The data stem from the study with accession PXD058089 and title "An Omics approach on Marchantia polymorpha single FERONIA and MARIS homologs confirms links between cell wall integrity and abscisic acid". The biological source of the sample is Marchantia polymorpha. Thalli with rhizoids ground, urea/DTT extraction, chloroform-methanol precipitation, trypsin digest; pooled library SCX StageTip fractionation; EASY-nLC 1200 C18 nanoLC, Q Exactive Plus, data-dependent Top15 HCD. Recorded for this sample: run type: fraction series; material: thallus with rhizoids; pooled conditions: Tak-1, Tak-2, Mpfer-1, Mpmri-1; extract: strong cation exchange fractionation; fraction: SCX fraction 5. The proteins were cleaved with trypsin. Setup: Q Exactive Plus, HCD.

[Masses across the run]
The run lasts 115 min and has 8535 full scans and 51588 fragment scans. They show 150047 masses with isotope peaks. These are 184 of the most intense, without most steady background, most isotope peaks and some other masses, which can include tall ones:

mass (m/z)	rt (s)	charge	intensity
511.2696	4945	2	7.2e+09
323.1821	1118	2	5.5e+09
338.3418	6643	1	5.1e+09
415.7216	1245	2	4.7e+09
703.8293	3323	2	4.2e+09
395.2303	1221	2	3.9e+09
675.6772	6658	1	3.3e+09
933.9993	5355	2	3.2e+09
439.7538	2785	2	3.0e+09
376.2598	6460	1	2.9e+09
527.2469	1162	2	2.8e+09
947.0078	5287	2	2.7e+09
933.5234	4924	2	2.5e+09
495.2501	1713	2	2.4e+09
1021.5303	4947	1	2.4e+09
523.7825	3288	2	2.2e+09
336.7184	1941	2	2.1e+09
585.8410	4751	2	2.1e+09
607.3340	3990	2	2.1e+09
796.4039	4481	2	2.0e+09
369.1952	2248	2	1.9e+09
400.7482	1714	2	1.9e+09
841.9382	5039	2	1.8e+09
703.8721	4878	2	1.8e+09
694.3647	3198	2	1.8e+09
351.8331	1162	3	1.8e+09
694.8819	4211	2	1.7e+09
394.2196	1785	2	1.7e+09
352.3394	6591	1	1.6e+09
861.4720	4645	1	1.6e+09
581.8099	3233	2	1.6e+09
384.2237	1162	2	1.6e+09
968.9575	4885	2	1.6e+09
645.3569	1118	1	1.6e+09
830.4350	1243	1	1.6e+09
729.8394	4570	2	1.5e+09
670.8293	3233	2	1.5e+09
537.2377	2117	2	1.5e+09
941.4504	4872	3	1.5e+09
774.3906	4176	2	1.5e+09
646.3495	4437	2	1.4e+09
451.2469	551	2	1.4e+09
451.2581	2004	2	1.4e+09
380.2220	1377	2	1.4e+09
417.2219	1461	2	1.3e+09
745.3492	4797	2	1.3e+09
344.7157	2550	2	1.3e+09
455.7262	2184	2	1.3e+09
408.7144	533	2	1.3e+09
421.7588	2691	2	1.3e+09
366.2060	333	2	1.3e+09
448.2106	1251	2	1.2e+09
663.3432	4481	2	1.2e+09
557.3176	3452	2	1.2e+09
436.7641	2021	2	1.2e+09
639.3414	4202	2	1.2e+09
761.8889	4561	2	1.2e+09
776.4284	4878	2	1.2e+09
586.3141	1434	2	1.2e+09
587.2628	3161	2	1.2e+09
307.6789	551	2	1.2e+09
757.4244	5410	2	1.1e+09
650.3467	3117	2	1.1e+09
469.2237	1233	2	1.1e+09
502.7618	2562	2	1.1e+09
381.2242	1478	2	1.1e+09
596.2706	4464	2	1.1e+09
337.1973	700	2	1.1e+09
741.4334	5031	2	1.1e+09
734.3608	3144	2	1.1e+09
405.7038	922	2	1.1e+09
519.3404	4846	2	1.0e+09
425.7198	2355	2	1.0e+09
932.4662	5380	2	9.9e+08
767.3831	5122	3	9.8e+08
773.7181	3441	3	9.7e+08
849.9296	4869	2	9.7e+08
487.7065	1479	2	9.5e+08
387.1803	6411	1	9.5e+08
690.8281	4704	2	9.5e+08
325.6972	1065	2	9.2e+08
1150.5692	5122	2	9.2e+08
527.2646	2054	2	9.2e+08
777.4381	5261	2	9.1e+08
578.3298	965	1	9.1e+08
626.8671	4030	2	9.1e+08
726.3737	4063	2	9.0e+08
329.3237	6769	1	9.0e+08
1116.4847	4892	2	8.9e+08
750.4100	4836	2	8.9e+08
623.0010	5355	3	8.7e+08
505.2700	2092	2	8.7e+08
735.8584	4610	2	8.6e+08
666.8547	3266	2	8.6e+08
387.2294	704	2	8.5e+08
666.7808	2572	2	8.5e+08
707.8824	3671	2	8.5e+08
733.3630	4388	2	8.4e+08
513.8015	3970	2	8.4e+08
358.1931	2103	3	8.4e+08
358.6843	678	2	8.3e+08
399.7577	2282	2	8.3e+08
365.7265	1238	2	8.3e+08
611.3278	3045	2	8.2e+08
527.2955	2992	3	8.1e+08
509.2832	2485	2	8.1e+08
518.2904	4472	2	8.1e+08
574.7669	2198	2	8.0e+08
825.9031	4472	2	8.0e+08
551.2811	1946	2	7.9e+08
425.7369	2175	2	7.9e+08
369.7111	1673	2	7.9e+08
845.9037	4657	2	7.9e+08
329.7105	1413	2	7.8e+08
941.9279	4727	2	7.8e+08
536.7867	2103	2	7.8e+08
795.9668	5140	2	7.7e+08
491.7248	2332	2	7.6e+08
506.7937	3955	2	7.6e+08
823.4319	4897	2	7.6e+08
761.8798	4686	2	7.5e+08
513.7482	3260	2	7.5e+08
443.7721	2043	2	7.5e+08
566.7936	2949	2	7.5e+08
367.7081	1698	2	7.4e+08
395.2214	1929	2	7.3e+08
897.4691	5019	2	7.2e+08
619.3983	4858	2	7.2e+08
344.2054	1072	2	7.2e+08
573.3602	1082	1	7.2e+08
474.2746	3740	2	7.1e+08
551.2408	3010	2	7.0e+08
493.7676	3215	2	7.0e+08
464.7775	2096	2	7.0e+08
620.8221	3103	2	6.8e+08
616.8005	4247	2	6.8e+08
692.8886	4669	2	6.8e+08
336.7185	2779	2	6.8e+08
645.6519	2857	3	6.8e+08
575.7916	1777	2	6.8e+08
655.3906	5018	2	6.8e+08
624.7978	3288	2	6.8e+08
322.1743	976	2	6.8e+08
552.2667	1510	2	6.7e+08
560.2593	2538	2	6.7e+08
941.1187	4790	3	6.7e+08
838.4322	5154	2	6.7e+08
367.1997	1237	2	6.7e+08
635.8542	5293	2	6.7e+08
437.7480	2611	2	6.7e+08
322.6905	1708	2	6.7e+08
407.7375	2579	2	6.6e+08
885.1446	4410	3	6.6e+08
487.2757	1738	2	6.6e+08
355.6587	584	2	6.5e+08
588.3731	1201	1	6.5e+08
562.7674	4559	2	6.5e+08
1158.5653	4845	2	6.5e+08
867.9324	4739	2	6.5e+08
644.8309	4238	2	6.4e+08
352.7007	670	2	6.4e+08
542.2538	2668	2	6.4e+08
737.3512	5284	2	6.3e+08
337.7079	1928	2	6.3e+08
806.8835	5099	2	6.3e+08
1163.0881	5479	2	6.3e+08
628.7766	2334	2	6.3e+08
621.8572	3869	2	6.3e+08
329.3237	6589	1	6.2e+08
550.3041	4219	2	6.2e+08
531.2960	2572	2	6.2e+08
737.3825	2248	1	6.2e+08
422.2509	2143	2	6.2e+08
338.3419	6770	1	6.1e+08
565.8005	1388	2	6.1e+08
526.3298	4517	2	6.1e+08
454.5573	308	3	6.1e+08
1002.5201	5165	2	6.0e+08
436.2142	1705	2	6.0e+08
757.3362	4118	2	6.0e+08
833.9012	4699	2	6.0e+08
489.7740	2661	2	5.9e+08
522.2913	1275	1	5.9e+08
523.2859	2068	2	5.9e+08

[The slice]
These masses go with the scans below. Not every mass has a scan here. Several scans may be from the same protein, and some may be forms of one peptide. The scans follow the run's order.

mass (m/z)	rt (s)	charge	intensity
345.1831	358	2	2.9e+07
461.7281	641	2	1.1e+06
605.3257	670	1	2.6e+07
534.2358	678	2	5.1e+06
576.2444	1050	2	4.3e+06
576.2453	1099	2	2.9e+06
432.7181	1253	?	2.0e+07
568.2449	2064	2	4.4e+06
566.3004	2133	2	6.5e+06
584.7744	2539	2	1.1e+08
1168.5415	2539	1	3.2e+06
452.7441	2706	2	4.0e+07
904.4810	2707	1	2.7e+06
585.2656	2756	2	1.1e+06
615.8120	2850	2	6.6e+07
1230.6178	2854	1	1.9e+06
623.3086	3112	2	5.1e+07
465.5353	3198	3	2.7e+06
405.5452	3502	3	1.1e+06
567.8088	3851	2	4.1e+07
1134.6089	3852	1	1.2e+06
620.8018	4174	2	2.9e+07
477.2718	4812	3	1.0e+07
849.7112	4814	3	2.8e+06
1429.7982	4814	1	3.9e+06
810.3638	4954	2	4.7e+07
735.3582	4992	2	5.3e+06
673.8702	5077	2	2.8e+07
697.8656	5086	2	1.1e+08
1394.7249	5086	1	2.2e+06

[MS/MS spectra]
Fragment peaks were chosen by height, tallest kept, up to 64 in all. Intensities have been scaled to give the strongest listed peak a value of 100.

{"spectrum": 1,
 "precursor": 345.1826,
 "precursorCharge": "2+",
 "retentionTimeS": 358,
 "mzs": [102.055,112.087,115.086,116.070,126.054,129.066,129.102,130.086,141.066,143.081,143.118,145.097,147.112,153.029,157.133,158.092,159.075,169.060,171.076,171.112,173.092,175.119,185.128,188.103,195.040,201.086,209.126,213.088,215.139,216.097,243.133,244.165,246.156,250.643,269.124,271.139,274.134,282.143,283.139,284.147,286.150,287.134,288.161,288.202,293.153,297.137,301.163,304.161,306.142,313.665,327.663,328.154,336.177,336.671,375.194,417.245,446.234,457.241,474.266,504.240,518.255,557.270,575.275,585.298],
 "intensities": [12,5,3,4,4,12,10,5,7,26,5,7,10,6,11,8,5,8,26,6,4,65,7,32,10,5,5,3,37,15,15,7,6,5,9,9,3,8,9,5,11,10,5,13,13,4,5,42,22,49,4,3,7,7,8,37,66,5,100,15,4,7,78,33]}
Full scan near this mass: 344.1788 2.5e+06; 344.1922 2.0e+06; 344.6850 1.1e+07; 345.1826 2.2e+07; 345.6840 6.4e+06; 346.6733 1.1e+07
Assigned peaks: imm E at 102.055 | imm R-NH3 at 112.087 | y1-NH3 at 158.092 | y1 at 175.119 | a3 at 188.103 | b3 at 216.097 | b4-H2O at 269.124 | y2-H2O at 286.150 | b4 at 287.134 | y2 at 304.161 | p-H2O++ at 336.177 | p-NH3++ at 336.671 | y4-NH3 at 457.241 | y4 at 474.266
Match: GSAAVER (very weak) or GASAVER (very weak) or GTGAVER (very weak)

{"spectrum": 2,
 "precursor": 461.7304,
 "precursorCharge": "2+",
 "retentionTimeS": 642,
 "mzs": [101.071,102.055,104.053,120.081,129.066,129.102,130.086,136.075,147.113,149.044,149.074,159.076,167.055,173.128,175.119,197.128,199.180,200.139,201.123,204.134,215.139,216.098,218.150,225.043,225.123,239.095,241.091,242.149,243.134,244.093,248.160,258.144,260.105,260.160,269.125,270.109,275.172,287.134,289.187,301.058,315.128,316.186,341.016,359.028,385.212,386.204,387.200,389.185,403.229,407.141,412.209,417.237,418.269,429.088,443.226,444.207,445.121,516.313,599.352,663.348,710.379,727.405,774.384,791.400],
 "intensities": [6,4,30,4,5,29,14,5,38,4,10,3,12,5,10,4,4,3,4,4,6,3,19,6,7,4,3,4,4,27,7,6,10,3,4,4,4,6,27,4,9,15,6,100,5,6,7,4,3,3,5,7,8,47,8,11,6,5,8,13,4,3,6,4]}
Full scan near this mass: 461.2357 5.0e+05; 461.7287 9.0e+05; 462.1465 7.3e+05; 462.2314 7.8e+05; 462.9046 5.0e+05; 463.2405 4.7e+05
Assigned peaks: imm Q at 101.071 | imm M at 104.053 | y1-H2O at 129.102 | y1-NH3 at 130.086 | y1 at 147.113 | y2-NH3 at 258.144 | b2 at 260.105 | y2 at 275.172 | y3-NH3 at 386.204 | int(QM(ox)I) at 389.185 | y3 at 403.229 | b3 at 407.141 | y4 at 516.313 | y5-CH4SO at 599.352 | y5 at 663.348 | y6-CH4SO at 727.405 | y6-NH3 at 774.384 | y6 at 791.400
Match: MQM(ox)IQQK (strong)

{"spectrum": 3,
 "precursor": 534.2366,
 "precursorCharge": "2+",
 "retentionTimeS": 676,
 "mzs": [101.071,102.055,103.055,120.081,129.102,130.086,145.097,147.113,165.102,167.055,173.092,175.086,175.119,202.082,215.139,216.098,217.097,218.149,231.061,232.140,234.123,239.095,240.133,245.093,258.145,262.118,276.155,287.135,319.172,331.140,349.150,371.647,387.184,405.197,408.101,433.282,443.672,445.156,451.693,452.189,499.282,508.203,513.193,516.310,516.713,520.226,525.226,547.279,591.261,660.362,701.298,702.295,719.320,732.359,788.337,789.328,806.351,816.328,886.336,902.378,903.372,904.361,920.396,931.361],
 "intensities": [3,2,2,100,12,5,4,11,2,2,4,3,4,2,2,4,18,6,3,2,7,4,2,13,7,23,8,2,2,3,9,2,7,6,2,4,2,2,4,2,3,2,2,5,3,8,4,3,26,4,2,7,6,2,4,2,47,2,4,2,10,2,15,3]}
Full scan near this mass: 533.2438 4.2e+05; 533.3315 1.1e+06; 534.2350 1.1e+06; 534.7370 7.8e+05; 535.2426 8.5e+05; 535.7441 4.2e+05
Assigned peaks: imm Q at 101.071 | imm E at 102.055 | imm F at 120.081 | y1-H2O at 129.102 | y1-NH3 at 130.086 | y1 at 147.113 | int(NS) at 202.082 | int(SQ) at 216.098 | a2 at 234.123 | b2-NH3 at 245.093 | y2-H2O at 258.145 | b2 at 262.118 | y2 at 276.155 | int(SQA) at 287.135 | b3-H2O at 331.140 | b3 at 349.150 | y3-H2O at 387.184 | y3 at 405.197 | int(ADEE) at 445.156 | y8-H2O++ at 451.693 | y8-NH3++ at 452.189 | y4 at 520.226 | p-H2O++ at 525.226 | y5 at 591.261 | y6-NH3 at 702.295 | y6 at 719.320 | y7-H2O at 788.337 | y7-NH3 at 789.328 | y7 at 806.351 | y8-H2O at 902.378 | y8-NH3 at 903.372 | y8 at 920.396
Match: FNSQADEEK (very strong)

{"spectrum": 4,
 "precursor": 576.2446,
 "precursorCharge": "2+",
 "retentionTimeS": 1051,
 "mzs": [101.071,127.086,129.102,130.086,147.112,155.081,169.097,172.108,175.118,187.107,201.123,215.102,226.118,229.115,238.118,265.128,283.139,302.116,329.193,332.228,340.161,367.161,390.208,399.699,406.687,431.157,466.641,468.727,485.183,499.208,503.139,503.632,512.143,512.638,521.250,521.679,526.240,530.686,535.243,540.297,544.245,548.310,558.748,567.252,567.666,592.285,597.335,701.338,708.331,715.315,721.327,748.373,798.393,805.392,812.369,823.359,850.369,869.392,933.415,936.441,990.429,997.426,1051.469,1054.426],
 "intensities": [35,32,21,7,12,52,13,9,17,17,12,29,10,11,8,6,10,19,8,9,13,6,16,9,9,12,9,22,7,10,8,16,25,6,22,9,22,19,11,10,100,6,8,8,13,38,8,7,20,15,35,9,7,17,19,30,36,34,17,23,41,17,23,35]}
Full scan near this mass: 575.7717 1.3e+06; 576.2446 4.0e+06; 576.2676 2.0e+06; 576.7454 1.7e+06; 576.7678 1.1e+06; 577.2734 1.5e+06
Assigned peaks: a2 at 127.086 | b2 at 155.081 | y1 at 175.118 | b3-CH4SO at 238.118 | b3 at 302.116 | b4-CH4SO at 367.161 | y3 at 390.208 | b4 at 431.157 | y8++ at 499.208 | y4 at 521.250 | p-CH4SO++ at 544.245 | y5 at 592.285 | y6 at 721.327 | y7 at 850.369 | y9-CH4SO at 990.429 | y9 at 1054.426
Match: PGM(ox)EEAMTNR (very strong)

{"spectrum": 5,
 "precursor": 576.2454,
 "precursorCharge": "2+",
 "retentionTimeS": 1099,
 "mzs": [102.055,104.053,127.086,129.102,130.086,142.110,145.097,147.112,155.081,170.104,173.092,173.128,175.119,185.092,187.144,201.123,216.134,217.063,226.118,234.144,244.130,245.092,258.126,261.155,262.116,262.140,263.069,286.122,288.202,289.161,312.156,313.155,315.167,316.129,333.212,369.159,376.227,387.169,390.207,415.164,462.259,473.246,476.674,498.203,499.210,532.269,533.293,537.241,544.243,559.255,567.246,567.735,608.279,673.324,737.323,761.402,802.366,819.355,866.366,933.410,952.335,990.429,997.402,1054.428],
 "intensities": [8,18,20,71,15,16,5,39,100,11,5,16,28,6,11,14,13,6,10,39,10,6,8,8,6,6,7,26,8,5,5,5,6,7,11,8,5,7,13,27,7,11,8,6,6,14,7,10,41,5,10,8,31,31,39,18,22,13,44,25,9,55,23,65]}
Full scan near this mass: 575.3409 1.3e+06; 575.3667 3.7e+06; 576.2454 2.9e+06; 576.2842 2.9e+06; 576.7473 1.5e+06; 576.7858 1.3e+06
Same precursor as scan 4. A modification may sit on another residue here, which would move the fragments between the two sites. Shared peaks include that scan's b2, y1, y3, y8++ and y9.
Assigned peaks: imm E at 102.055 | imm M at 104.053 | a2 at 127.086 | b2 at 155.081 | y1 at 175.119 | a3 at 258.126 | b3 at 286.122 | y2 at 289.161 | y6++ at 369.159 | a4 at 387.169 | y3 at 390.207 | b4 at 415.164 | y4-CH4SO at 473.246 | y8++ at 499.210 | y4 at 537.241 | p-CH4SO++ at 544.243 | p-H2O++ at 567.246 | p-NH3++ at 567.735 | y5 at 608.279 | y6-CH4SO at 673.324 | y6 at 737.323 | y7-CH4SO at 802.366 | y7 at 866.366 | y8-CH4SO at 933.410 | y9-CH4SO at 990.429 | y8 at 997.402 | y9 at 1054.428
Match: PGMEEAM(ox)TNR (very strong)

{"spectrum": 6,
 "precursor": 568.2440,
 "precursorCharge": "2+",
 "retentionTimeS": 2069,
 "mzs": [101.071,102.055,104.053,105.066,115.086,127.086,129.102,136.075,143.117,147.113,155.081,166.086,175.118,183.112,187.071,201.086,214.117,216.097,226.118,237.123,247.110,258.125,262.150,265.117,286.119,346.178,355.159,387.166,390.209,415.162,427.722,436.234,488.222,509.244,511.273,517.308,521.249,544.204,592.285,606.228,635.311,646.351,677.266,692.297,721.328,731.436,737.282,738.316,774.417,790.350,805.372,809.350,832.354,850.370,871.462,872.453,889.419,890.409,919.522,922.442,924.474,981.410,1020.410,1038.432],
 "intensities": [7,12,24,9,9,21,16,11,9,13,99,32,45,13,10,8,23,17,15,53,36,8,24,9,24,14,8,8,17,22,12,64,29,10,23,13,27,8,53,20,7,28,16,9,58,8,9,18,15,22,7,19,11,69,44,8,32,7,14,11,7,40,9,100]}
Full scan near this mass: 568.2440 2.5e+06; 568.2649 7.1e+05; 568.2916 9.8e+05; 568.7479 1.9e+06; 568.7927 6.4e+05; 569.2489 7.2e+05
Relative to scan 4, the neutral mass is about 16.00 Da lighter. Shared peaks include scan 4's b2, y1, y3, y4, y5, y6 and y7. Moved by the same mass: scan 4's b3 to 286.119, b4 to 415.162, y9 to 1038.432.
Assigned peaks: imm E at 102.055 | imm M at 104.053 | a2 at 127.086 | b2 at 155.081 | y1 at 175.118 | int(EA) at 201.086 | int(TN) at 216.097 | a3 at 258.125 | b3 at 286.119 | a4 at 387.166 | y3 at 390.209 | b4 at 415.162 | y4 at 521.249 | b5 at 544.204 | y5 at 592.285 | y6 at 721.328 | y7-H2O at 832.354 | y7 at 850.370 | y8 at 981.410 | y9 at 1038.432
Match: PGMEEAMTNR (strong)

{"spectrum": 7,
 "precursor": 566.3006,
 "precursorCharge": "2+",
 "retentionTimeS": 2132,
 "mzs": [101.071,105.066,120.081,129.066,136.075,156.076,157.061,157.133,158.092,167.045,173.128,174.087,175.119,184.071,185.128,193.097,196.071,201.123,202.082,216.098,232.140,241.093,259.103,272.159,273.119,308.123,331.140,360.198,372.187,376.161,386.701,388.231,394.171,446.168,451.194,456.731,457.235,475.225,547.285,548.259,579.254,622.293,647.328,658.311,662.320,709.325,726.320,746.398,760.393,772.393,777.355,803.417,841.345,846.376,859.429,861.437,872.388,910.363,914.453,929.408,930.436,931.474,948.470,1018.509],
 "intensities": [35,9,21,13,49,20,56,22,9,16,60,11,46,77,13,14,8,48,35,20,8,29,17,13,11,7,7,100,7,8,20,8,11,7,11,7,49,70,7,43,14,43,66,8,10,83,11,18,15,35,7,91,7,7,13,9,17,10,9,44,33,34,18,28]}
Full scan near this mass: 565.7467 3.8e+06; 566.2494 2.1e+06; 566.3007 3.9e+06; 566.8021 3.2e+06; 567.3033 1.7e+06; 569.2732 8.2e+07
Assigned peaks: imm Q at 101.071 | y1-NH3 at 158.092 | a2 at 173.128 | y1 at 175.119 | b2 at 201.123 | int(SQG) at 273.119 | int(SQGV) at 372.187 | y3 at 388.231 | y4 at 548.259 | y5 at 647.328 | y6 at 746.398 | y7 at 803.417 | y8-NH3 at 914.453 | y8 at 931.474 | y9 at 1018.509
Match: ISQGVVC(cam)NVR (very strong)

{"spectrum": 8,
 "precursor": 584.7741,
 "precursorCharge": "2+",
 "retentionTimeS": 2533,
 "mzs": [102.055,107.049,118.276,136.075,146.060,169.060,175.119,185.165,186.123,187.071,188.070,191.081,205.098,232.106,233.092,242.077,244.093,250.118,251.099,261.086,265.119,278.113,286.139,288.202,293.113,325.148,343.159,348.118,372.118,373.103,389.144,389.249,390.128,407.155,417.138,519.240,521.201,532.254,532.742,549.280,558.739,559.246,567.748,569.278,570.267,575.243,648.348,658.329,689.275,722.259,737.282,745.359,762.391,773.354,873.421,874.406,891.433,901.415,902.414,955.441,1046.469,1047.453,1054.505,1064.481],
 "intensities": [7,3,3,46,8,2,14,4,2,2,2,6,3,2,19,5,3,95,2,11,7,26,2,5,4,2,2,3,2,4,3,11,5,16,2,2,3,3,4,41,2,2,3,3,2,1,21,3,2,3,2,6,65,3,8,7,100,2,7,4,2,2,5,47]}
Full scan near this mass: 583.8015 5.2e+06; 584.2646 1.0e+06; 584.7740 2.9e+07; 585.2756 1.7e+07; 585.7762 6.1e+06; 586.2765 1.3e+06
Assigned peaks: imm E at 102.055 | imm Y at 136.075 | y1 at 175.119 | int(EN) at 244.093 | a2 at 250.118 | b2-NH3 at 261.086 | int(YE-CO) at 265.119 | b2 at 278.113 | y2 at 288.202 | int(YE) at 293.113 | int(ENV-H2O) at 325.148 | int(ENV) at 343.159 | b3-H2O at 389.144 | y3 at 389.249 | b3-NH3 at 390.128 | b3 at 407.155 | y8-NH3++ at 519.240 | b4 at 521.201 | y4-NH3 at 532.254 | y4 at 549.280 | y5 at 648.348 | y6-NH3 at 745.359 | y6 at 762.391 | y7-H2O at 873.421 | y7-NH3 at 874.406 | y7 at 891.433 | y8 at 1054.505
Match: NYENVC(cam)TLR (very strong)

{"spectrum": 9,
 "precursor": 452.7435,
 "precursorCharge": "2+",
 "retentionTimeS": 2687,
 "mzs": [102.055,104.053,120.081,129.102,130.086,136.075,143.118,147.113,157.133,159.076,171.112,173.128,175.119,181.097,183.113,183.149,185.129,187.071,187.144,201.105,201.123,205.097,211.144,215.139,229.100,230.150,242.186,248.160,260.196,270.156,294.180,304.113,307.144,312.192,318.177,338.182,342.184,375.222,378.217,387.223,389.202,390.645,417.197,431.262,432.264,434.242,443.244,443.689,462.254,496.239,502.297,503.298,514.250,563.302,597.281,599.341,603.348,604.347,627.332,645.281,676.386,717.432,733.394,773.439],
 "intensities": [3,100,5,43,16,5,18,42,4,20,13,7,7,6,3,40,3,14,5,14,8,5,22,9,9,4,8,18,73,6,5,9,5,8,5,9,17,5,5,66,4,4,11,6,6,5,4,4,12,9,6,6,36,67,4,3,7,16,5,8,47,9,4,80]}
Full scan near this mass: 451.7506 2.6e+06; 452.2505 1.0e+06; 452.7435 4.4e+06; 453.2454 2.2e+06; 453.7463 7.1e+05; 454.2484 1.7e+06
Assigned peaks: imm M at 104.053 | y1-H2O at 129.102 | y1-NH3 at 130.086 | y1 at 147.113 | int(PI-CO) at 183.149 | int(IT-CO) at 187.144 | a2 at 201.105 | int(PI) at 211.144 | int(IT) at 215.139 | b2 at 229.100 | y2-H2O at 242.186 | y2 at 260.196 | int(PIT-H2O) at 294.180 | int(TSD) at 304.113 | int(PIT) at 312.192 | b3 at 342.184 | y3 at 375.222 | y7-H2O++ at 378.217 | y7++ at 387.223 | int(ITSD) at 417.197 | y4 at 462.254 | int(PITSD) at 514.250 | y5 at 563.302 | int(PITSDL) at 627.332 | y6 at 676.386 | y7 at 773.439
Match: MPITSDLK (very strong)
Likely also present: DALTALGNK/2 at m/z 451.75, with b2 at 187.071 | y3 at 318.177 | y4 at 431.262 | y5 at 502.297 | y6 at 603.348

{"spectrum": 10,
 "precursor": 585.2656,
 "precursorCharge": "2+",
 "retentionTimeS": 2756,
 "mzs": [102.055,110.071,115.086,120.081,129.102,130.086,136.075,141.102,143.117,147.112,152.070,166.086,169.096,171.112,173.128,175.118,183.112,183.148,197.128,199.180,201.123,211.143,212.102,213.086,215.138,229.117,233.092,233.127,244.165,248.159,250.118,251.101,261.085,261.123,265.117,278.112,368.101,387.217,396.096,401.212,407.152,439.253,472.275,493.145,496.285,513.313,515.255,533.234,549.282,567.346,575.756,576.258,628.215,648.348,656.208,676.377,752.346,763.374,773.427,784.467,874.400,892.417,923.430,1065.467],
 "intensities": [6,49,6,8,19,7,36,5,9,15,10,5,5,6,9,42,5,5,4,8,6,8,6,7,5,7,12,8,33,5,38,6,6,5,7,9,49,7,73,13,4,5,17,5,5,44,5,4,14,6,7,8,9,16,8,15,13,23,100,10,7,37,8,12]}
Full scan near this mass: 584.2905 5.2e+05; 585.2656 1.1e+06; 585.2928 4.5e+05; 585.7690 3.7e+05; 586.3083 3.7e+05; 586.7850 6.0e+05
Relative to scan 8, this peptide measures about 0.98 Da heavier. Shared peaks include that scan's b2, b3, y1, y4 and y5. Moved by the same mass: that scan's y6 to 763.374, y7 to 892.417.
Assigned peaks: imm E at 102.055 | imm Y at 136.075 | y1 at 175.118 | a2 at 250.118 | b2-NH3 at 261.085 | b2 at 278.112 | b3 at 407.152 | y4 at 549.282 | p-H2O++ at 576.258 | y5 at 648.348 | y6 at 763.374 | y7-H2O at 874.400 | y7 at 892.417
Match: NYEN(deam)VC(cam)TLR (very strong)

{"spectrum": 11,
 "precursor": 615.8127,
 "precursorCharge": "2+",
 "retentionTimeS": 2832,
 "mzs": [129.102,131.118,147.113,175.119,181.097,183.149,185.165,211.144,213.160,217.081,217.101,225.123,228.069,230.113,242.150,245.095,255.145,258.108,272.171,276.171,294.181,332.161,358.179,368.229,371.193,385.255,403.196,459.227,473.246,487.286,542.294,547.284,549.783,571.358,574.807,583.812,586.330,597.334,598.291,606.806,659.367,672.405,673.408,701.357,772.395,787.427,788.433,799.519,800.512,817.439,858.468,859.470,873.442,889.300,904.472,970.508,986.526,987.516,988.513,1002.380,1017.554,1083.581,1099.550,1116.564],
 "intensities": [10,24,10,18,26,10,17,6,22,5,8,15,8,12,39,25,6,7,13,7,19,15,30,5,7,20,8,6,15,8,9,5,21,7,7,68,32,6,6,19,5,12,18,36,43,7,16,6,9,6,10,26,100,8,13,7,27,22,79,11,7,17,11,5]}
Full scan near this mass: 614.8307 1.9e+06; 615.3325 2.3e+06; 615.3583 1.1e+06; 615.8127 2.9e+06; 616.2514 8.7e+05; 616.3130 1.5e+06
Assigned peaks: y1 at 175.119 | b2-CH4SO at 181.097 | a2 at 217.101 | b2 at 245.095 | y2-NH3 at 255.145 | y2 at 272.171 | b3-CH4SO at 294.181 | b3 at 358.179 | b4 at 459.227 | y4 at 473.246 | y10++ at 542.294 | p-CH4SO++ at 583.812 | y5 at 586.330 | p-H2O++ at 606.806 | y6 at 701.357 | y7 at 772.395 | y8 at 873.442 | y9 at 986.526 | y10 at 1083.581
Match: M(ox)PITADLSNPR (very strong)
Likely also present: IQEADTSVPLR/2 at m/z 614.83, with b2 at 242.150 | b3 at 371.193 | y3 at 385.255 | y5 at 571.358 | y6 at 672.405 | y7 at 787.427 | y8 at 858.468 | y9 at 987.516

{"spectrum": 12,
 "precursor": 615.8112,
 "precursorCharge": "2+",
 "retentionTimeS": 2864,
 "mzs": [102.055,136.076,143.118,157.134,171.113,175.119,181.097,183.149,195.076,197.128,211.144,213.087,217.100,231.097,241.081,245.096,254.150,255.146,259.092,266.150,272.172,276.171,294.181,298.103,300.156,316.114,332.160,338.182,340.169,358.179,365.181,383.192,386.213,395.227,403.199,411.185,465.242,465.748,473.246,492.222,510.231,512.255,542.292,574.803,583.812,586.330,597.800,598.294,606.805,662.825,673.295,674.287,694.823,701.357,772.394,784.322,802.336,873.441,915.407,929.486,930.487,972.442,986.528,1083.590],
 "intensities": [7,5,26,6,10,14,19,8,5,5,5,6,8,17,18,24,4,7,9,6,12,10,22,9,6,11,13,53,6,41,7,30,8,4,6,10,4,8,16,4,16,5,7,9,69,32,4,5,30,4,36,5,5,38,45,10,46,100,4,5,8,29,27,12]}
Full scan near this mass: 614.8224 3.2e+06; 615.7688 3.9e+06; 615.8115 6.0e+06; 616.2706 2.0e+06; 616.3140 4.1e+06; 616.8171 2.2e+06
Same precursor as scan 11. Shared peaks include that scan's y2, y4, y5, y6, y7, y8, y9 and y10++.
Assigned peaks: y1 at 175.119 | b2-CH4SO at 181.097 | int(PI-CO) at 183.149 | int(PI) at 211.144 | a2 at 217.100 | b2 at 245.096 | y2-NH3 at 255.146 | y2 at 272.172 | b3-CH4SO at 294.181 | int(ADL) at 300.156 | b3-H2O at 340.169 | b3 at 358.179 | y3 at 386.213 | b4-CH4SO at 395.227 | y4 at 473.246 | b5-H2O at 512.255 | y10++ at 542.292 | p-CH4SO++ at 583.812 | y5 at 586.330 | p-H2O++ at 606.805 | y6 at 701.357 | y7 at 772.394 | y8 at 873.441 | y9 at 986.528
Match: M(ox)PITADLSNPR (very strong)
Likely also present: EEGIEYGDYR/2 at m/z 615.77, with b2 at 259.092 | b3 at 316.114 | y2 at 338.182 | y4 at 510.231 | y5 at 673.295 | y6 at 802.336 | y8 at 972.442

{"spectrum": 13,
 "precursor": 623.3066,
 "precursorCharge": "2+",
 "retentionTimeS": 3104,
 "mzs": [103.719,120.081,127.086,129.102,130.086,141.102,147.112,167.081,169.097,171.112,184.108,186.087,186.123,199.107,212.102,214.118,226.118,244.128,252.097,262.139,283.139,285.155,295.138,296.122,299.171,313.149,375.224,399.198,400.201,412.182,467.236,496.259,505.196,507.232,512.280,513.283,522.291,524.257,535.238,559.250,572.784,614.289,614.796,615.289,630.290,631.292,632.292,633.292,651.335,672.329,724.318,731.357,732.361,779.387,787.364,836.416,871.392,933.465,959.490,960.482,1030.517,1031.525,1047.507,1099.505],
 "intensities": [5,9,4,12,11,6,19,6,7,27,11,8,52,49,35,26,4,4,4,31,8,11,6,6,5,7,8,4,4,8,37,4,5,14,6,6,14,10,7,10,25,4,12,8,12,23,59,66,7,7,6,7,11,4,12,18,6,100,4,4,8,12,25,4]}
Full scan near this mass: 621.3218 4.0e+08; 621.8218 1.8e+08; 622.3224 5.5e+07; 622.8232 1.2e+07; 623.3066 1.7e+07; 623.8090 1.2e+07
Assigned peaks: imm F at 120.081 | y1-H2O at 129.102 | y1-NH3 at 130.086 | y1 at 147.112 | a2 at 171.112 | int(PN-CO) at 184.108 | int(GQ) at 186.087 | b2 at 199.107 | int(PN) at 212.102 | y2-H2O at 244.128 | y2 at 262.139 | int(PGQ) at 283.139 | a3 at 285.155 | b3-H2O at 295.138 | b3-NH3 at 296.122 | b3 at 313.149 | y3 at 375.224 | int(PGQE) at 412.182 | y8++ at 467.236 | y4 at 522.291 | y9++ at 524.257 | int(PGQEF) at 559.250 | y10++ at 572.784 | p-NH3++ at 614.796 | y5 at 651.335 | int(PGQEFI) at 672.329 | b7 at 724.318 | y6 at 779.387 | y7 at 836.416 | b8 at 871.392 | y8 at 933.465 | y9 at 1047.507 | b10 at 1099.505
Match: TPNPGQEFIDK (very strong)

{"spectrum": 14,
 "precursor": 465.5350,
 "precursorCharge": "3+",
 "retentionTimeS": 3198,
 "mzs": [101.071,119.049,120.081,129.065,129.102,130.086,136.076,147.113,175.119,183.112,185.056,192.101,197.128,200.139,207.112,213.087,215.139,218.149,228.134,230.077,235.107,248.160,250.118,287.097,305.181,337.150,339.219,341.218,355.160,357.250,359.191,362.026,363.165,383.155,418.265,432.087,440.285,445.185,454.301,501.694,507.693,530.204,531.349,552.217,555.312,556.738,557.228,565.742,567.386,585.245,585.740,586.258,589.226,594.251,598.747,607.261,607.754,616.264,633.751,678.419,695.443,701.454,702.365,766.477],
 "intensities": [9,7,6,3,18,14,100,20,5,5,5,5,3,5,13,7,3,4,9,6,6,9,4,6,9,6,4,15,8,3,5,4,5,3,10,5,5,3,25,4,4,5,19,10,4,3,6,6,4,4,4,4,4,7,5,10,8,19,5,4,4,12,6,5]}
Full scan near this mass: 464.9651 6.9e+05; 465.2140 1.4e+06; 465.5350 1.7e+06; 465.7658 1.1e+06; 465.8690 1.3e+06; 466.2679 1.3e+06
Assigned peaks: imm Q at 101.071 | imm F at 120.081 | y1-H2O at 129.102 | y1-NH3 at 130.086 | imm Y at 136.076 | y1 at 147.113 | y2-H2O at 200.139 | y2 at 218.149 | int(TNF) at 363.165 | y9-H2O++ at 556.738 | y9-NH3++ at 557.228 | y9++ at 565.742 | y10-H2O++ at 607.261 | y10-NH3++ at 607.754 | y10++ at 616.264
Match: YTNFNLEEQAK plus a calcium ion in place of two protons (+37.947 Da), site not determined (weak)

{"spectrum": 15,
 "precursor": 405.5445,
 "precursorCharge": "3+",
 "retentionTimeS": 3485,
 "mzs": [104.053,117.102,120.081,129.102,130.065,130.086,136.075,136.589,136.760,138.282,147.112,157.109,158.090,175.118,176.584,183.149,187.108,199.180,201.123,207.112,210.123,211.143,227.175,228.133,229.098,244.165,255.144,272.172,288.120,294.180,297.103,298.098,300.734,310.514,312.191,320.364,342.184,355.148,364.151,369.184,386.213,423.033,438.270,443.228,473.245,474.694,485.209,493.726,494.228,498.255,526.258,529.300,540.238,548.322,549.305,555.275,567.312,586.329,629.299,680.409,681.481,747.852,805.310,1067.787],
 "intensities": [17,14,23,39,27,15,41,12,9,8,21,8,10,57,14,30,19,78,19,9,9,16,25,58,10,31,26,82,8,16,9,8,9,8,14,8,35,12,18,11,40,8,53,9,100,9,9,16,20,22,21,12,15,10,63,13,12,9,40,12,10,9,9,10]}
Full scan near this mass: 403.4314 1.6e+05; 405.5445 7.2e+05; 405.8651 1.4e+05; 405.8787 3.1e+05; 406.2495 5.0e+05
Against scan 12, the neutral mass is about 16.00 Da lighter. The peaks in common include scan 12's y1, y2, y3, y4 and y5. Shifted by that mass: that scan's b2 to 229.098, b3 to 342.184.
Assigned peaks: imm M at 104.053 | y2++ at 136.589 | y1-H2O at 157.109 | y1-NH3 at 158.090 | y1 at 175.118 | b2 at 229.098 | y2-NH3 at 255.144 | y2 at 272.172 | int(TAD) at 288.120 | int(PIT-H2O) at 294.180 | int(PIT) at 312.191 | b3 at 342.184 | y3-NH3 at 369.184 | y3 at 386.213 | b4 at 443.228 | y4 at 473.245 | int(PITAD) at 498.255 | y5 at 586.329 | b6 at 629.299
Match: MPITADLSNPR (very strong)

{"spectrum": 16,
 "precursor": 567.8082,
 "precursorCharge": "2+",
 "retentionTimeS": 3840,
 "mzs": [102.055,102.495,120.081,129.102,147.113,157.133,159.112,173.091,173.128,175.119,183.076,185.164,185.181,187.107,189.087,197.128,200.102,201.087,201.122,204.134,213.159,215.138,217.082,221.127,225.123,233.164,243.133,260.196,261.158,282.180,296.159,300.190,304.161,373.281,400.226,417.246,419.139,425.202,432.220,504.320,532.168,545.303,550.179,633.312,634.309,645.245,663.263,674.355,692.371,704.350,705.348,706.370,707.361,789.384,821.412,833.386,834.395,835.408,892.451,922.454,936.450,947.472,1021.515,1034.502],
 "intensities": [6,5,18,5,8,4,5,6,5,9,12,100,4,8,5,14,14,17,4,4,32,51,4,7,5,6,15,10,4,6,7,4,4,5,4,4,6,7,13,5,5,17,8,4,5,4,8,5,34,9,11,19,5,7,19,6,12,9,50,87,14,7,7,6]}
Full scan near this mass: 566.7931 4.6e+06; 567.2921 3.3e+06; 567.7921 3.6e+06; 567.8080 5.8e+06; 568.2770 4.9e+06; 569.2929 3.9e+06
Assigned peaks: imm E at 102.055 | y1-H2O at 129.102 | y1 at 147.113 | a2 at 185.164 | b2 at 213.159 | y2 at 260.196 | b3-H2O at 282.180 | b3 at 300.190 | y3 at 373.281 | int(SESD) at 419.139 | y4 at 504.320 | y6 at 706.370 | y7 at 835.408 | y8 at 922.454 | y9 at 1021.515
Match: LVSESDMILK (very strong)

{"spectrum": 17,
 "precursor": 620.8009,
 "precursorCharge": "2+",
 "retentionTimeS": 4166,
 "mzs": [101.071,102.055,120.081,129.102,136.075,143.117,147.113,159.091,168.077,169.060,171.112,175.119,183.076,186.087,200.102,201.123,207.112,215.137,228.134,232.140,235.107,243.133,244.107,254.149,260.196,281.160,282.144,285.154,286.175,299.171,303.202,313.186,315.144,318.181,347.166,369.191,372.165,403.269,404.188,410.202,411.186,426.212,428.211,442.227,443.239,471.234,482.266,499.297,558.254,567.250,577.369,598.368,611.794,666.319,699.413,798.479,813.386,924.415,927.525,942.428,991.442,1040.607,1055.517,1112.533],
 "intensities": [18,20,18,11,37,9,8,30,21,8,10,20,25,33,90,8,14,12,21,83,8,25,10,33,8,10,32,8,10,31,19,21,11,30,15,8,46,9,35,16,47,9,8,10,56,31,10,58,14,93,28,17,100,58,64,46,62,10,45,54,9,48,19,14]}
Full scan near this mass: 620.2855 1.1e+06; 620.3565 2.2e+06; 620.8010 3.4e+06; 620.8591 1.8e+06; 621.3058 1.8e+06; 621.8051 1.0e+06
Assigned peaks: a1 at 101.071 | imm E at 102.055 | imm F at 120.081 | imm Y at 136.075 | int(GI-CO) at 143.117 | b2-H2O at 168.077 | b2-NH3 at 169.060 | int(GI) at 171.112 | y1 at 175.119 | b2 at 186.087 | int(IE-CO) at 215.137 | y2 at 232.140 | int(IE) at 243.133 | b3-H2O at 281.160 | b3-NH3 at 282.144 | b3 at 299.171 | y3 at 347.166 | y4 at 404.188 | b4-H2O at 410.202 | b4-NH3 at 411.186 | b4 at 428.211 | b5-NH3 at 558.254 | y5 at 567.250 | p-H2O++ at 611.794 | y6 at 666.319 | y7 at 813.386 | y8-H2O at 924.415 | y8 at 942.428 | b9-H2O at 991.442 | y9 at 1055.517 | y10 at 1112.533
Match: QGIEFVYGN(deam)GR (very strong)

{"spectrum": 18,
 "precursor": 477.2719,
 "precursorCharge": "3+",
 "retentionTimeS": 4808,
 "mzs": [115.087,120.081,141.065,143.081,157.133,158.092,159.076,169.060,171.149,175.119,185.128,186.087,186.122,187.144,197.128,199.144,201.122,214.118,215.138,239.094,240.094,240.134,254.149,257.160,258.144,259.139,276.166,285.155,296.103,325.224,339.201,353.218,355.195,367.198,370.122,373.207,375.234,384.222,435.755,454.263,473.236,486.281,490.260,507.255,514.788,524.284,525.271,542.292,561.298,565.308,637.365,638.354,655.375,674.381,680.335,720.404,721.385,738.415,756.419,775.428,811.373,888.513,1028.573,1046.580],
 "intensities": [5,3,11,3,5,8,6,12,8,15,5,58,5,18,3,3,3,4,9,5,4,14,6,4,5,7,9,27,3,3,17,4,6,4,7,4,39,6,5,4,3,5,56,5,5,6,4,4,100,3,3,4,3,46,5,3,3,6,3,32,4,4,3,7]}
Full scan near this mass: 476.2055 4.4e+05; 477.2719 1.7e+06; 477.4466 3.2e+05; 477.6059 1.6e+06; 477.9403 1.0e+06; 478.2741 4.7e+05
Assigned peaks: int(GT-H2O) at 141.065 | int(LA-CO) at 157.133 | a2 at 158.092 | int(GT) at 159.076 | b2-NH3 at 169.060 | int(VV-CO) at 171.149 | y1 at 175.119 | int(LA) at 185.128 | b2 at 186.087 | int(NV-CO) at 186.122 | int(TL-CO) at 187.144 | int(TL-H2O) at 197.128 | int(VV) at 199.144 | int(VT) at 201.122 | int(NV) at 214.118 | int(TL) at 215.138 | int(VGT-H2O) at 240.134 | a3 at 257.160 | int(VGT) at 258.144 | y2-NH3 at 259.139 | y2 at 276.166 | b3 at 285.155 | b4-NH3 at 367.198 | int(GTLT) at 373.207 | y3 at 375.234 | b4 at 384.222 | y8-H2O++ at 435.755 | y4-NH3 at 473.236 | y9-H2O++ at 486.281 | y4 at 490.260 | y10-H2O++ at 514.788 | b6-H2O at 524.284 | b6 at 542.292 | y5 at 561.298 | b7-H2O at 637.365 | b7-NH3 at 638.354 | b7 at 655.375 | y6 at 674.381 | b8-H2O at 738.415 | b8 at 756.419 | y7 at 775.428 | y8 at 888.513 | y10-H2O at 1028.573 | y10 at 1046.580
Match: ANVVGTLTLADVTR (very strong)

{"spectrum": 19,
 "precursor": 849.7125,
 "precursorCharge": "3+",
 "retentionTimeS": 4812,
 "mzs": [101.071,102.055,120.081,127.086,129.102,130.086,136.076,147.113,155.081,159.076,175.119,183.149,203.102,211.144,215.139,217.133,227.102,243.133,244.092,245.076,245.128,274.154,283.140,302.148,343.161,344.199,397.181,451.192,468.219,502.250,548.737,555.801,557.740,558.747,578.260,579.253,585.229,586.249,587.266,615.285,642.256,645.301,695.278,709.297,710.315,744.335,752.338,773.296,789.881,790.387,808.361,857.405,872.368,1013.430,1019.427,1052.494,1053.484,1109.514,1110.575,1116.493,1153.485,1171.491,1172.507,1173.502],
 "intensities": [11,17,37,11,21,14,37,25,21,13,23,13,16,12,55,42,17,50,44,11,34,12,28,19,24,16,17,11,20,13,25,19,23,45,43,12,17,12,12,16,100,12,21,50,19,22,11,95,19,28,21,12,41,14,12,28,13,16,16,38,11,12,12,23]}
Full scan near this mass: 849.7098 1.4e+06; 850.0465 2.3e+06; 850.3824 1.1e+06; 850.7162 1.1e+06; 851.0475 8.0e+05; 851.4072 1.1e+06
Assigned peaks: imm Q at 101.071 | imm E at 102.055 | imm F at 120.081 | int(PG-CO) at 127.086 | y1-H2O at 129.102 | y1-NH3 at 130.086 | y1 at 147.113 | int(PG) at 155.081 | int(GT) at 159.076 | int(TT) at 203.102 | a2 at 215.139 | int(PF-CO) at 217.133 | int(EP) at 227.102 | b2 at 243.133 | int(PF) at 245.128 | int(PGQ) at 283.140 | int(GPF) at 302.148 | int(PGQN) at 397.181 | int(PGQNA) at 468.219 | y10++ at 558.747 | y11-H2O++ at 578.260 | y5 at 585.229 | y11++ at 587.266 | int(PGQNAF) at 615.285 | y6 at 642.256 | y7-CH4SO at 709.297 | y7 at 773.296 | y8-CH4SO at 808.361 | b8 at 857.405 | y8 at 872.368 | y9 at 1019.427 | y11-CH4SO at 1109.514 | y10 at 1116.493 | b11 at 1172.507 | y11 at 1173.502
Match: LEPGQNAFEEGTTGPFVMGGM(ox)SM(ox)K (strong)

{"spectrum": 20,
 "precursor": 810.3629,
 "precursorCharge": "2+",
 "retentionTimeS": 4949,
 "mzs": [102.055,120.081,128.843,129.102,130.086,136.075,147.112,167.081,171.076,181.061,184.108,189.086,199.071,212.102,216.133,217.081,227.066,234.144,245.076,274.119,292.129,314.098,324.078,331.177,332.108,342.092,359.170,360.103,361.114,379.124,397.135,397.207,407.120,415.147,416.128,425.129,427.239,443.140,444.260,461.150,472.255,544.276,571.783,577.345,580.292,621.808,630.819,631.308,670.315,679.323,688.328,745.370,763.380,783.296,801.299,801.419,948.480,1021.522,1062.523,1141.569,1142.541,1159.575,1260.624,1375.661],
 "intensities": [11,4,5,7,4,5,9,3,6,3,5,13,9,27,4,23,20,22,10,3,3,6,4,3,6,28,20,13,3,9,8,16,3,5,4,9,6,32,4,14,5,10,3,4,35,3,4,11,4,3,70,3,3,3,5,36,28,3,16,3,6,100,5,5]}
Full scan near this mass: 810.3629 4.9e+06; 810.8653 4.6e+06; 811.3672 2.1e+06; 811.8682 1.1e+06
Assigned peaks: a1 at 102.055 | imm F at 120.081 | y1-H2O at 129.102 | y1-NH3 at 130.086 | imm Y at 136.075 | y1 at 147.112 | int(PN-CO) at 184.108 | int(PN) at 212.102 | y2-H2O at 216.133 | a2 at 217.081 | b2-H2O at 227.066 | y2 at 234.144 | b2 at 245.076 | int(GSF-H2O) at 274.119 | int(GSF) at 292.129 | a3 at 332.108 | b3-H2O at 342.092 | int(PNF) at 359.170 | b3 at 360.103 | y3 at 397.207 | b4-H2O at 443.140 | b4 at 461.150 | int(PNFI) at 472.255 | y4 at 544.276 | y10-NH3++ at 571.783 | y10++ at 580.292 | y11-H2O++ at 621.808 | y11++ at 630.819 | y5 at 631.308 | y6-H2O at 670.315 | y12-H2O++ at 679.323 | y6 at 688.328 | b7-H2O at 801.299 | y7 at 801.419 | y8 at 948.480 | y9 at 1062.523 | y10-H2O at 1141.569 | y10-NH3 at 1142.541 | y10 at 1159.575 | y11 at 1260.624 | y12 at 1375.661
Match: EDDTPNFIGSFYSK (very strong)

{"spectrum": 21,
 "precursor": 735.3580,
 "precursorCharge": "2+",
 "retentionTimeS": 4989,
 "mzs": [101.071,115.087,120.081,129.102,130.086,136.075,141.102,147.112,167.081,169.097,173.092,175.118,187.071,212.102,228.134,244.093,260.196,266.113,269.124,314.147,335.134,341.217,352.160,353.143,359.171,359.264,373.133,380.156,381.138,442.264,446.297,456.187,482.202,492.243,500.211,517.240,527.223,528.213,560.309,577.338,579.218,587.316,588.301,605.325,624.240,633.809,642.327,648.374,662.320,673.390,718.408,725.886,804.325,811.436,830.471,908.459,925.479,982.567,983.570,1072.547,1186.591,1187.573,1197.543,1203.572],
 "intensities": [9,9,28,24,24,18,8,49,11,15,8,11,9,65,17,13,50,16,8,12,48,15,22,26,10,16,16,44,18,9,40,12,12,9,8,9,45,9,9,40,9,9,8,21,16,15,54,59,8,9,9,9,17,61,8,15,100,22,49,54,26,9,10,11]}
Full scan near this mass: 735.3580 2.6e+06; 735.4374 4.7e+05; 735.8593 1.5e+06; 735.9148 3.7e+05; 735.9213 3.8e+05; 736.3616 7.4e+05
Assigned peaks: imm F at 120.081 | y1-H2O at 129.102 | y1-NH3 at 130.086 | imm Y at 136.075 | y1 at 147.112 | b2 at 187.071 | int(PN) at 212.102 | y2 at 260.196 | b3-H2O at 266.113 | int(GPN) at 269.124 | int(PNF) at 359.171 | y3 at 359.264 | b4-H2O at 380.156 | b4-NH3 at 381.138 | y4 at 446.297 | b5-H2O at 527.223 | b5-NH3 at 528.213 | y5-NH3 at 560.309 | y5 at 577.338 | y11-NH3++ at 633.809 | y11++ at 642.327 | y6 at 648.374 | y12-NH3++ at 662.320 | b7-H2O at 804.325 | y7 at 811.436 | y8-NH3 at 908.459 | y8 at 925.479 | y9 at 1072.547 | y10 at 1186.591
Match: EGPNFNYAMSVLK (very strong)

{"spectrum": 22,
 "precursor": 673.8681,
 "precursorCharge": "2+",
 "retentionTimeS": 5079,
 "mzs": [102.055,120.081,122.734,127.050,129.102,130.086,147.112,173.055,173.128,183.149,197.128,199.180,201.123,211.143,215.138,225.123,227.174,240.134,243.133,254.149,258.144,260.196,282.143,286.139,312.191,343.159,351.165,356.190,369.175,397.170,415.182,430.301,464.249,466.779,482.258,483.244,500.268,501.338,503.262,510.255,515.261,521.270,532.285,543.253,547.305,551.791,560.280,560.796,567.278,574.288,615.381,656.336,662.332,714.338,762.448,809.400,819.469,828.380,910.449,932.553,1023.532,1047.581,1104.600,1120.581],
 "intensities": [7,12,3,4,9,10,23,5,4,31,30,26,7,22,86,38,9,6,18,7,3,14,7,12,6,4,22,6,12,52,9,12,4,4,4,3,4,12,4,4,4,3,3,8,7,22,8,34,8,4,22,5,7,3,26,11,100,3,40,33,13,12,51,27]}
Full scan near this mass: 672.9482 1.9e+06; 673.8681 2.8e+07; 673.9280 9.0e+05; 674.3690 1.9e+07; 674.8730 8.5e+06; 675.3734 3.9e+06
Assigned peaks: a1 at 102.055 | imm F at 120.081 | y1-H2O at 129.102 | y1-NH3 at 130.086 | y1 at 147.112 | int(GD) at 173.055 | a2 at 215.138 | b2-H2O at 225.123 | b2 at 243.133 | y2 at 260.196 | b3-H2O at 282.143 | int(LGD) at 286.139 | int(GDLG) at 343.159 | int(NAGL) at 356.190 | b4-H2O at 397.170 | b4 at 415.182 | y4 at 430.301 | y9++ at 466.779 | y5 at 501.338 | b5-H2O at 510.255 | b6-H2O at 567.278 | y6 at 615.381 | b7-H2O at 714.338 | y7 at 762.448 | y8 at 819.469 | b8-H2O at 828.380 | y9 at 932.553 | y10 at 1047.581 | y11 at 1104.600
Match: ELGDLGFNAGLIK (very strong)
Likely also present: ILPLTFDASLEK/2 at m/z 673.88, with b2 at 227.174 | y5 at 547.305 | y6 at 662.332 | y7 at 809.400 | y8 at 910.449 | y9 at 1023.532 | y10 at 1120.581

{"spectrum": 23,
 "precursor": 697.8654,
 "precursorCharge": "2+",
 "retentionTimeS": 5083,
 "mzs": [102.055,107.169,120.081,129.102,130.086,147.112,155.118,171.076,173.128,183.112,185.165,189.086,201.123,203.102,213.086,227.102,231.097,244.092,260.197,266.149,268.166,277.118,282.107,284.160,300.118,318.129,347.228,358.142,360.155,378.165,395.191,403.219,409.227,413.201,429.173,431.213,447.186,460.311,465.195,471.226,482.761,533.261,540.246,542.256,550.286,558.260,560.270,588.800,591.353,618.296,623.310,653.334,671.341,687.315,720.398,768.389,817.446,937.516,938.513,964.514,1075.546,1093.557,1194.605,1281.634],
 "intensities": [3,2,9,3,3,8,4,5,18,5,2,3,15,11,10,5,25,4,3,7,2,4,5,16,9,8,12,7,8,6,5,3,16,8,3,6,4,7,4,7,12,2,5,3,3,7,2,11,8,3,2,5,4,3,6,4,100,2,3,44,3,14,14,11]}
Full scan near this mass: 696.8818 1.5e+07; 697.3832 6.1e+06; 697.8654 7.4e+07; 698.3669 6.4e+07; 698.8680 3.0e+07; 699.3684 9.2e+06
Assigned peaks: imm E at 102.055 | imm F at 120.081 | y1-H2O at 129.102 | y1-NH3 at 130.086 | y1 at 147.112 | int(ST-H2O) at 171.076 | a2 at 173.128 | b2-H2O at 183.112 | int(ST) at 189.086 | b2 at 201.123 | int(TE-CO) at 203.102 | int(TE-H2O) at 213.086 | int(PE) at 227.102 | int(TE) at 231.097 | y2 at 260.197 | int(EF) at 277.118 | b3-H2O at 284.160 | int(STE-H2O) at 300.118 | int(STE) at 318.129 | y3 at 347.228 | int(PEM) at 358.142 | int(TEF-H2O) at 360.155 | int(TEF) at 378.165 | a4 at 403.219 | y7++ at 409.227 | b4-H2O at 413.201 | b4 at 431.213 | y4 at 460.311 | int(STEF) at 465.195 | int(PEML) at 471.226 | y8++ at 482.761 | int(PEMLS) at 558.260 | b5-H2O at 560.270 | y10-H2O++ at 588.800 | y5 at 591.353 | int(PEMLSI) at 671.341 | y6 at 720.398 | y7 at 817.446 | y8 at 964.514 | y9-H2O at 1075.546 | y9 at 1093.557 | y10 at 1194.605 | y11 at 1281.634
Match: LSTEFPEMLSIK (very strong)

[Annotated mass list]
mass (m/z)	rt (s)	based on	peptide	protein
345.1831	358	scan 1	GSAAVER (only a guess)	-
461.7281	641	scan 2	MQM(ox)IQQK	Lipocalin/cytosolic fatty-acid binding domain-containing protein (A0A176WHH1)
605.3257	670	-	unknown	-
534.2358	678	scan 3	FNSQADEEK	UDP-glucose 4,6-dehydratase (A0A176W4M3)
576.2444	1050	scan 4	PGM(ox)EEAMTNR	Lipocalin/cytosolic fatty-acid binding domain-containing protein (A0A176WHH1)
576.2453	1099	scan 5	PGMEEAM(ox)TNR	Lipocalin/cytosolic fatty-acid binding domain-containing protein (A0A176WHH1)
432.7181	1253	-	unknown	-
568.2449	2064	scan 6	PGMEEAMTNR	Lipocalin/cytosolic fatty-acid binding domain-containing protein (A0A176WHH1)
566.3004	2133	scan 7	ISQGVVC(cam)NVR	Uncharacterized protein (A0A176WJ18)
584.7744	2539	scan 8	NYENVC(cam)TLR	UDP-glucose 4,6-dehydratase (A0A176W4M3)
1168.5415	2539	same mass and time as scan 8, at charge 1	NYENVC(cam)TLR	UDP-glucose 4,6-dehydratase (A0A176W4M3)
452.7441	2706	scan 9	MPITSDLK	UDP-glucose 4,6-dehydratase (A0A176W4M3)
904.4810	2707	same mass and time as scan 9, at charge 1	MPITSDLK	UDP-glucose 4,6-dehydratase (A0A176W4M3)
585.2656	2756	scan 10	NYEN(deam)VC(cam)TLR	UDP-glucose 4,6-dehydratase (A0A176W4M3)
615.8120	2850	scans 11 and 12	M(ox)PITADLSNPR	a variant or close relative of UDP-glucose 4,6-dehydratase (A0A176W4M3)
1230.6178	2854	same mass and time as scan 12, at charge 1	M(ox)PITADLSNPR	a variant or close relative of UDP-glucose 4,6-dehydratase (A0A176W4M3)
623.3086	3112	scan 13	TPNPGQEFIDK	Lipocalin/cytosolic fatty-acid binding domain-containing protein (A0A176WHH1)
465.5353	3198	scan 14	YTNFNLEEQAK, carrying a calcium ion in place of two protons (+37.947 Da) at an undetermined site (only a guess)	a variant or close relative of UDP-glucose 4,6-dehydratase (A0A176W4M3), if the peptide is right
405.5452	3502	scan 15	MPITADLSNPR	a variant or close relative of UDP-glucose 4,6-dehydratase (A0A176W4M3)
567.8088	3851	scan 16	LVSESDMILK	Lipocalin/cytosolic fatty-acid binding domain-containing protein (A0A176WHH1)
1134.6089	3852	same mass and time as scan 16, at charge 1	LVSESDMILK	Lipocalin/cytosolic fatty-acid binding domain-containing protein (A0A176WHH1)
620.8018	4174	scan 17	QGIEFVYGN(deam)GR	UDP-glucose 4,6-dehydratase (A0A176W4M3)
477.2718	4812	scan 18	ANVVGTLTLADVTR	UDP-glucose 4,6-dehydratase (A0A176W4M3)
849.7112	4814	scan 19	LEPGQNAFEEGTTGPFVMGGM(ox)SM(ox)K	Lipocalin/cytosolic fatty-acid binding domain-containing protein (A0A176WHH1)
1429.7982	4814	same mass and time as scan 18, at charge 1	ANVVGTLTLADVTR	UDP-glucose 4,6-dehydratase (A0A176W4M3)
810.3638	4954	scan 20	EDDTPNFIGSFYSK	a variant or close relative of UDP-glucose 4,6-dehydratase (A0A176W4M3)
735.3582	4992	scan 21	EGPNFNYAMSVLK	Uncharacterized protein (A0A176WJ18)
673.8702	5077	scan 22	ELGDLGFNAGLIK	Lipocalin/cytosolic fatty-acid binding domain-containing protein (A0A176WHH1)
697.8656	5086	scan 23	LSTEFPEMLSIK	UDP-glucose 4,6-dehydratase (A0A176W4M3)
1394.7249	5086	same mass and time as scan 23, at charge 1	LSTEFPEMLSIK	UDP-glucose 4,6-dehydratase (A0A176W4M3)

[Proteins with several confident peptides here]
- Scans 2, 4, 5, 6, 13, 16, 19 and 22: 6 peptides of Lipocalin/cytosolic fatty-acid binding domain-containing protein (AXG93_2294s1110, A0A176WHH1). These scans cover residues 271-304, 389-395, 439-449, 453-465 and 486-495 of its 527 residues.
- Scans 3, 8, 9, 10, 11, 12, 15, 17, 18, 20 and 23: 8 peptides of UDP-glucose 4,6-dehydratase (AXG93_4666s1170, A0A176W4M3) or of its close relatives. Scan 14 may belong here too.
- Scans 7 and 21: 2 peptides of Uncharacterized protein (AXG93_3017s1120, A0A176WJ18). These scans cover residues 29-51 of its 131 residues.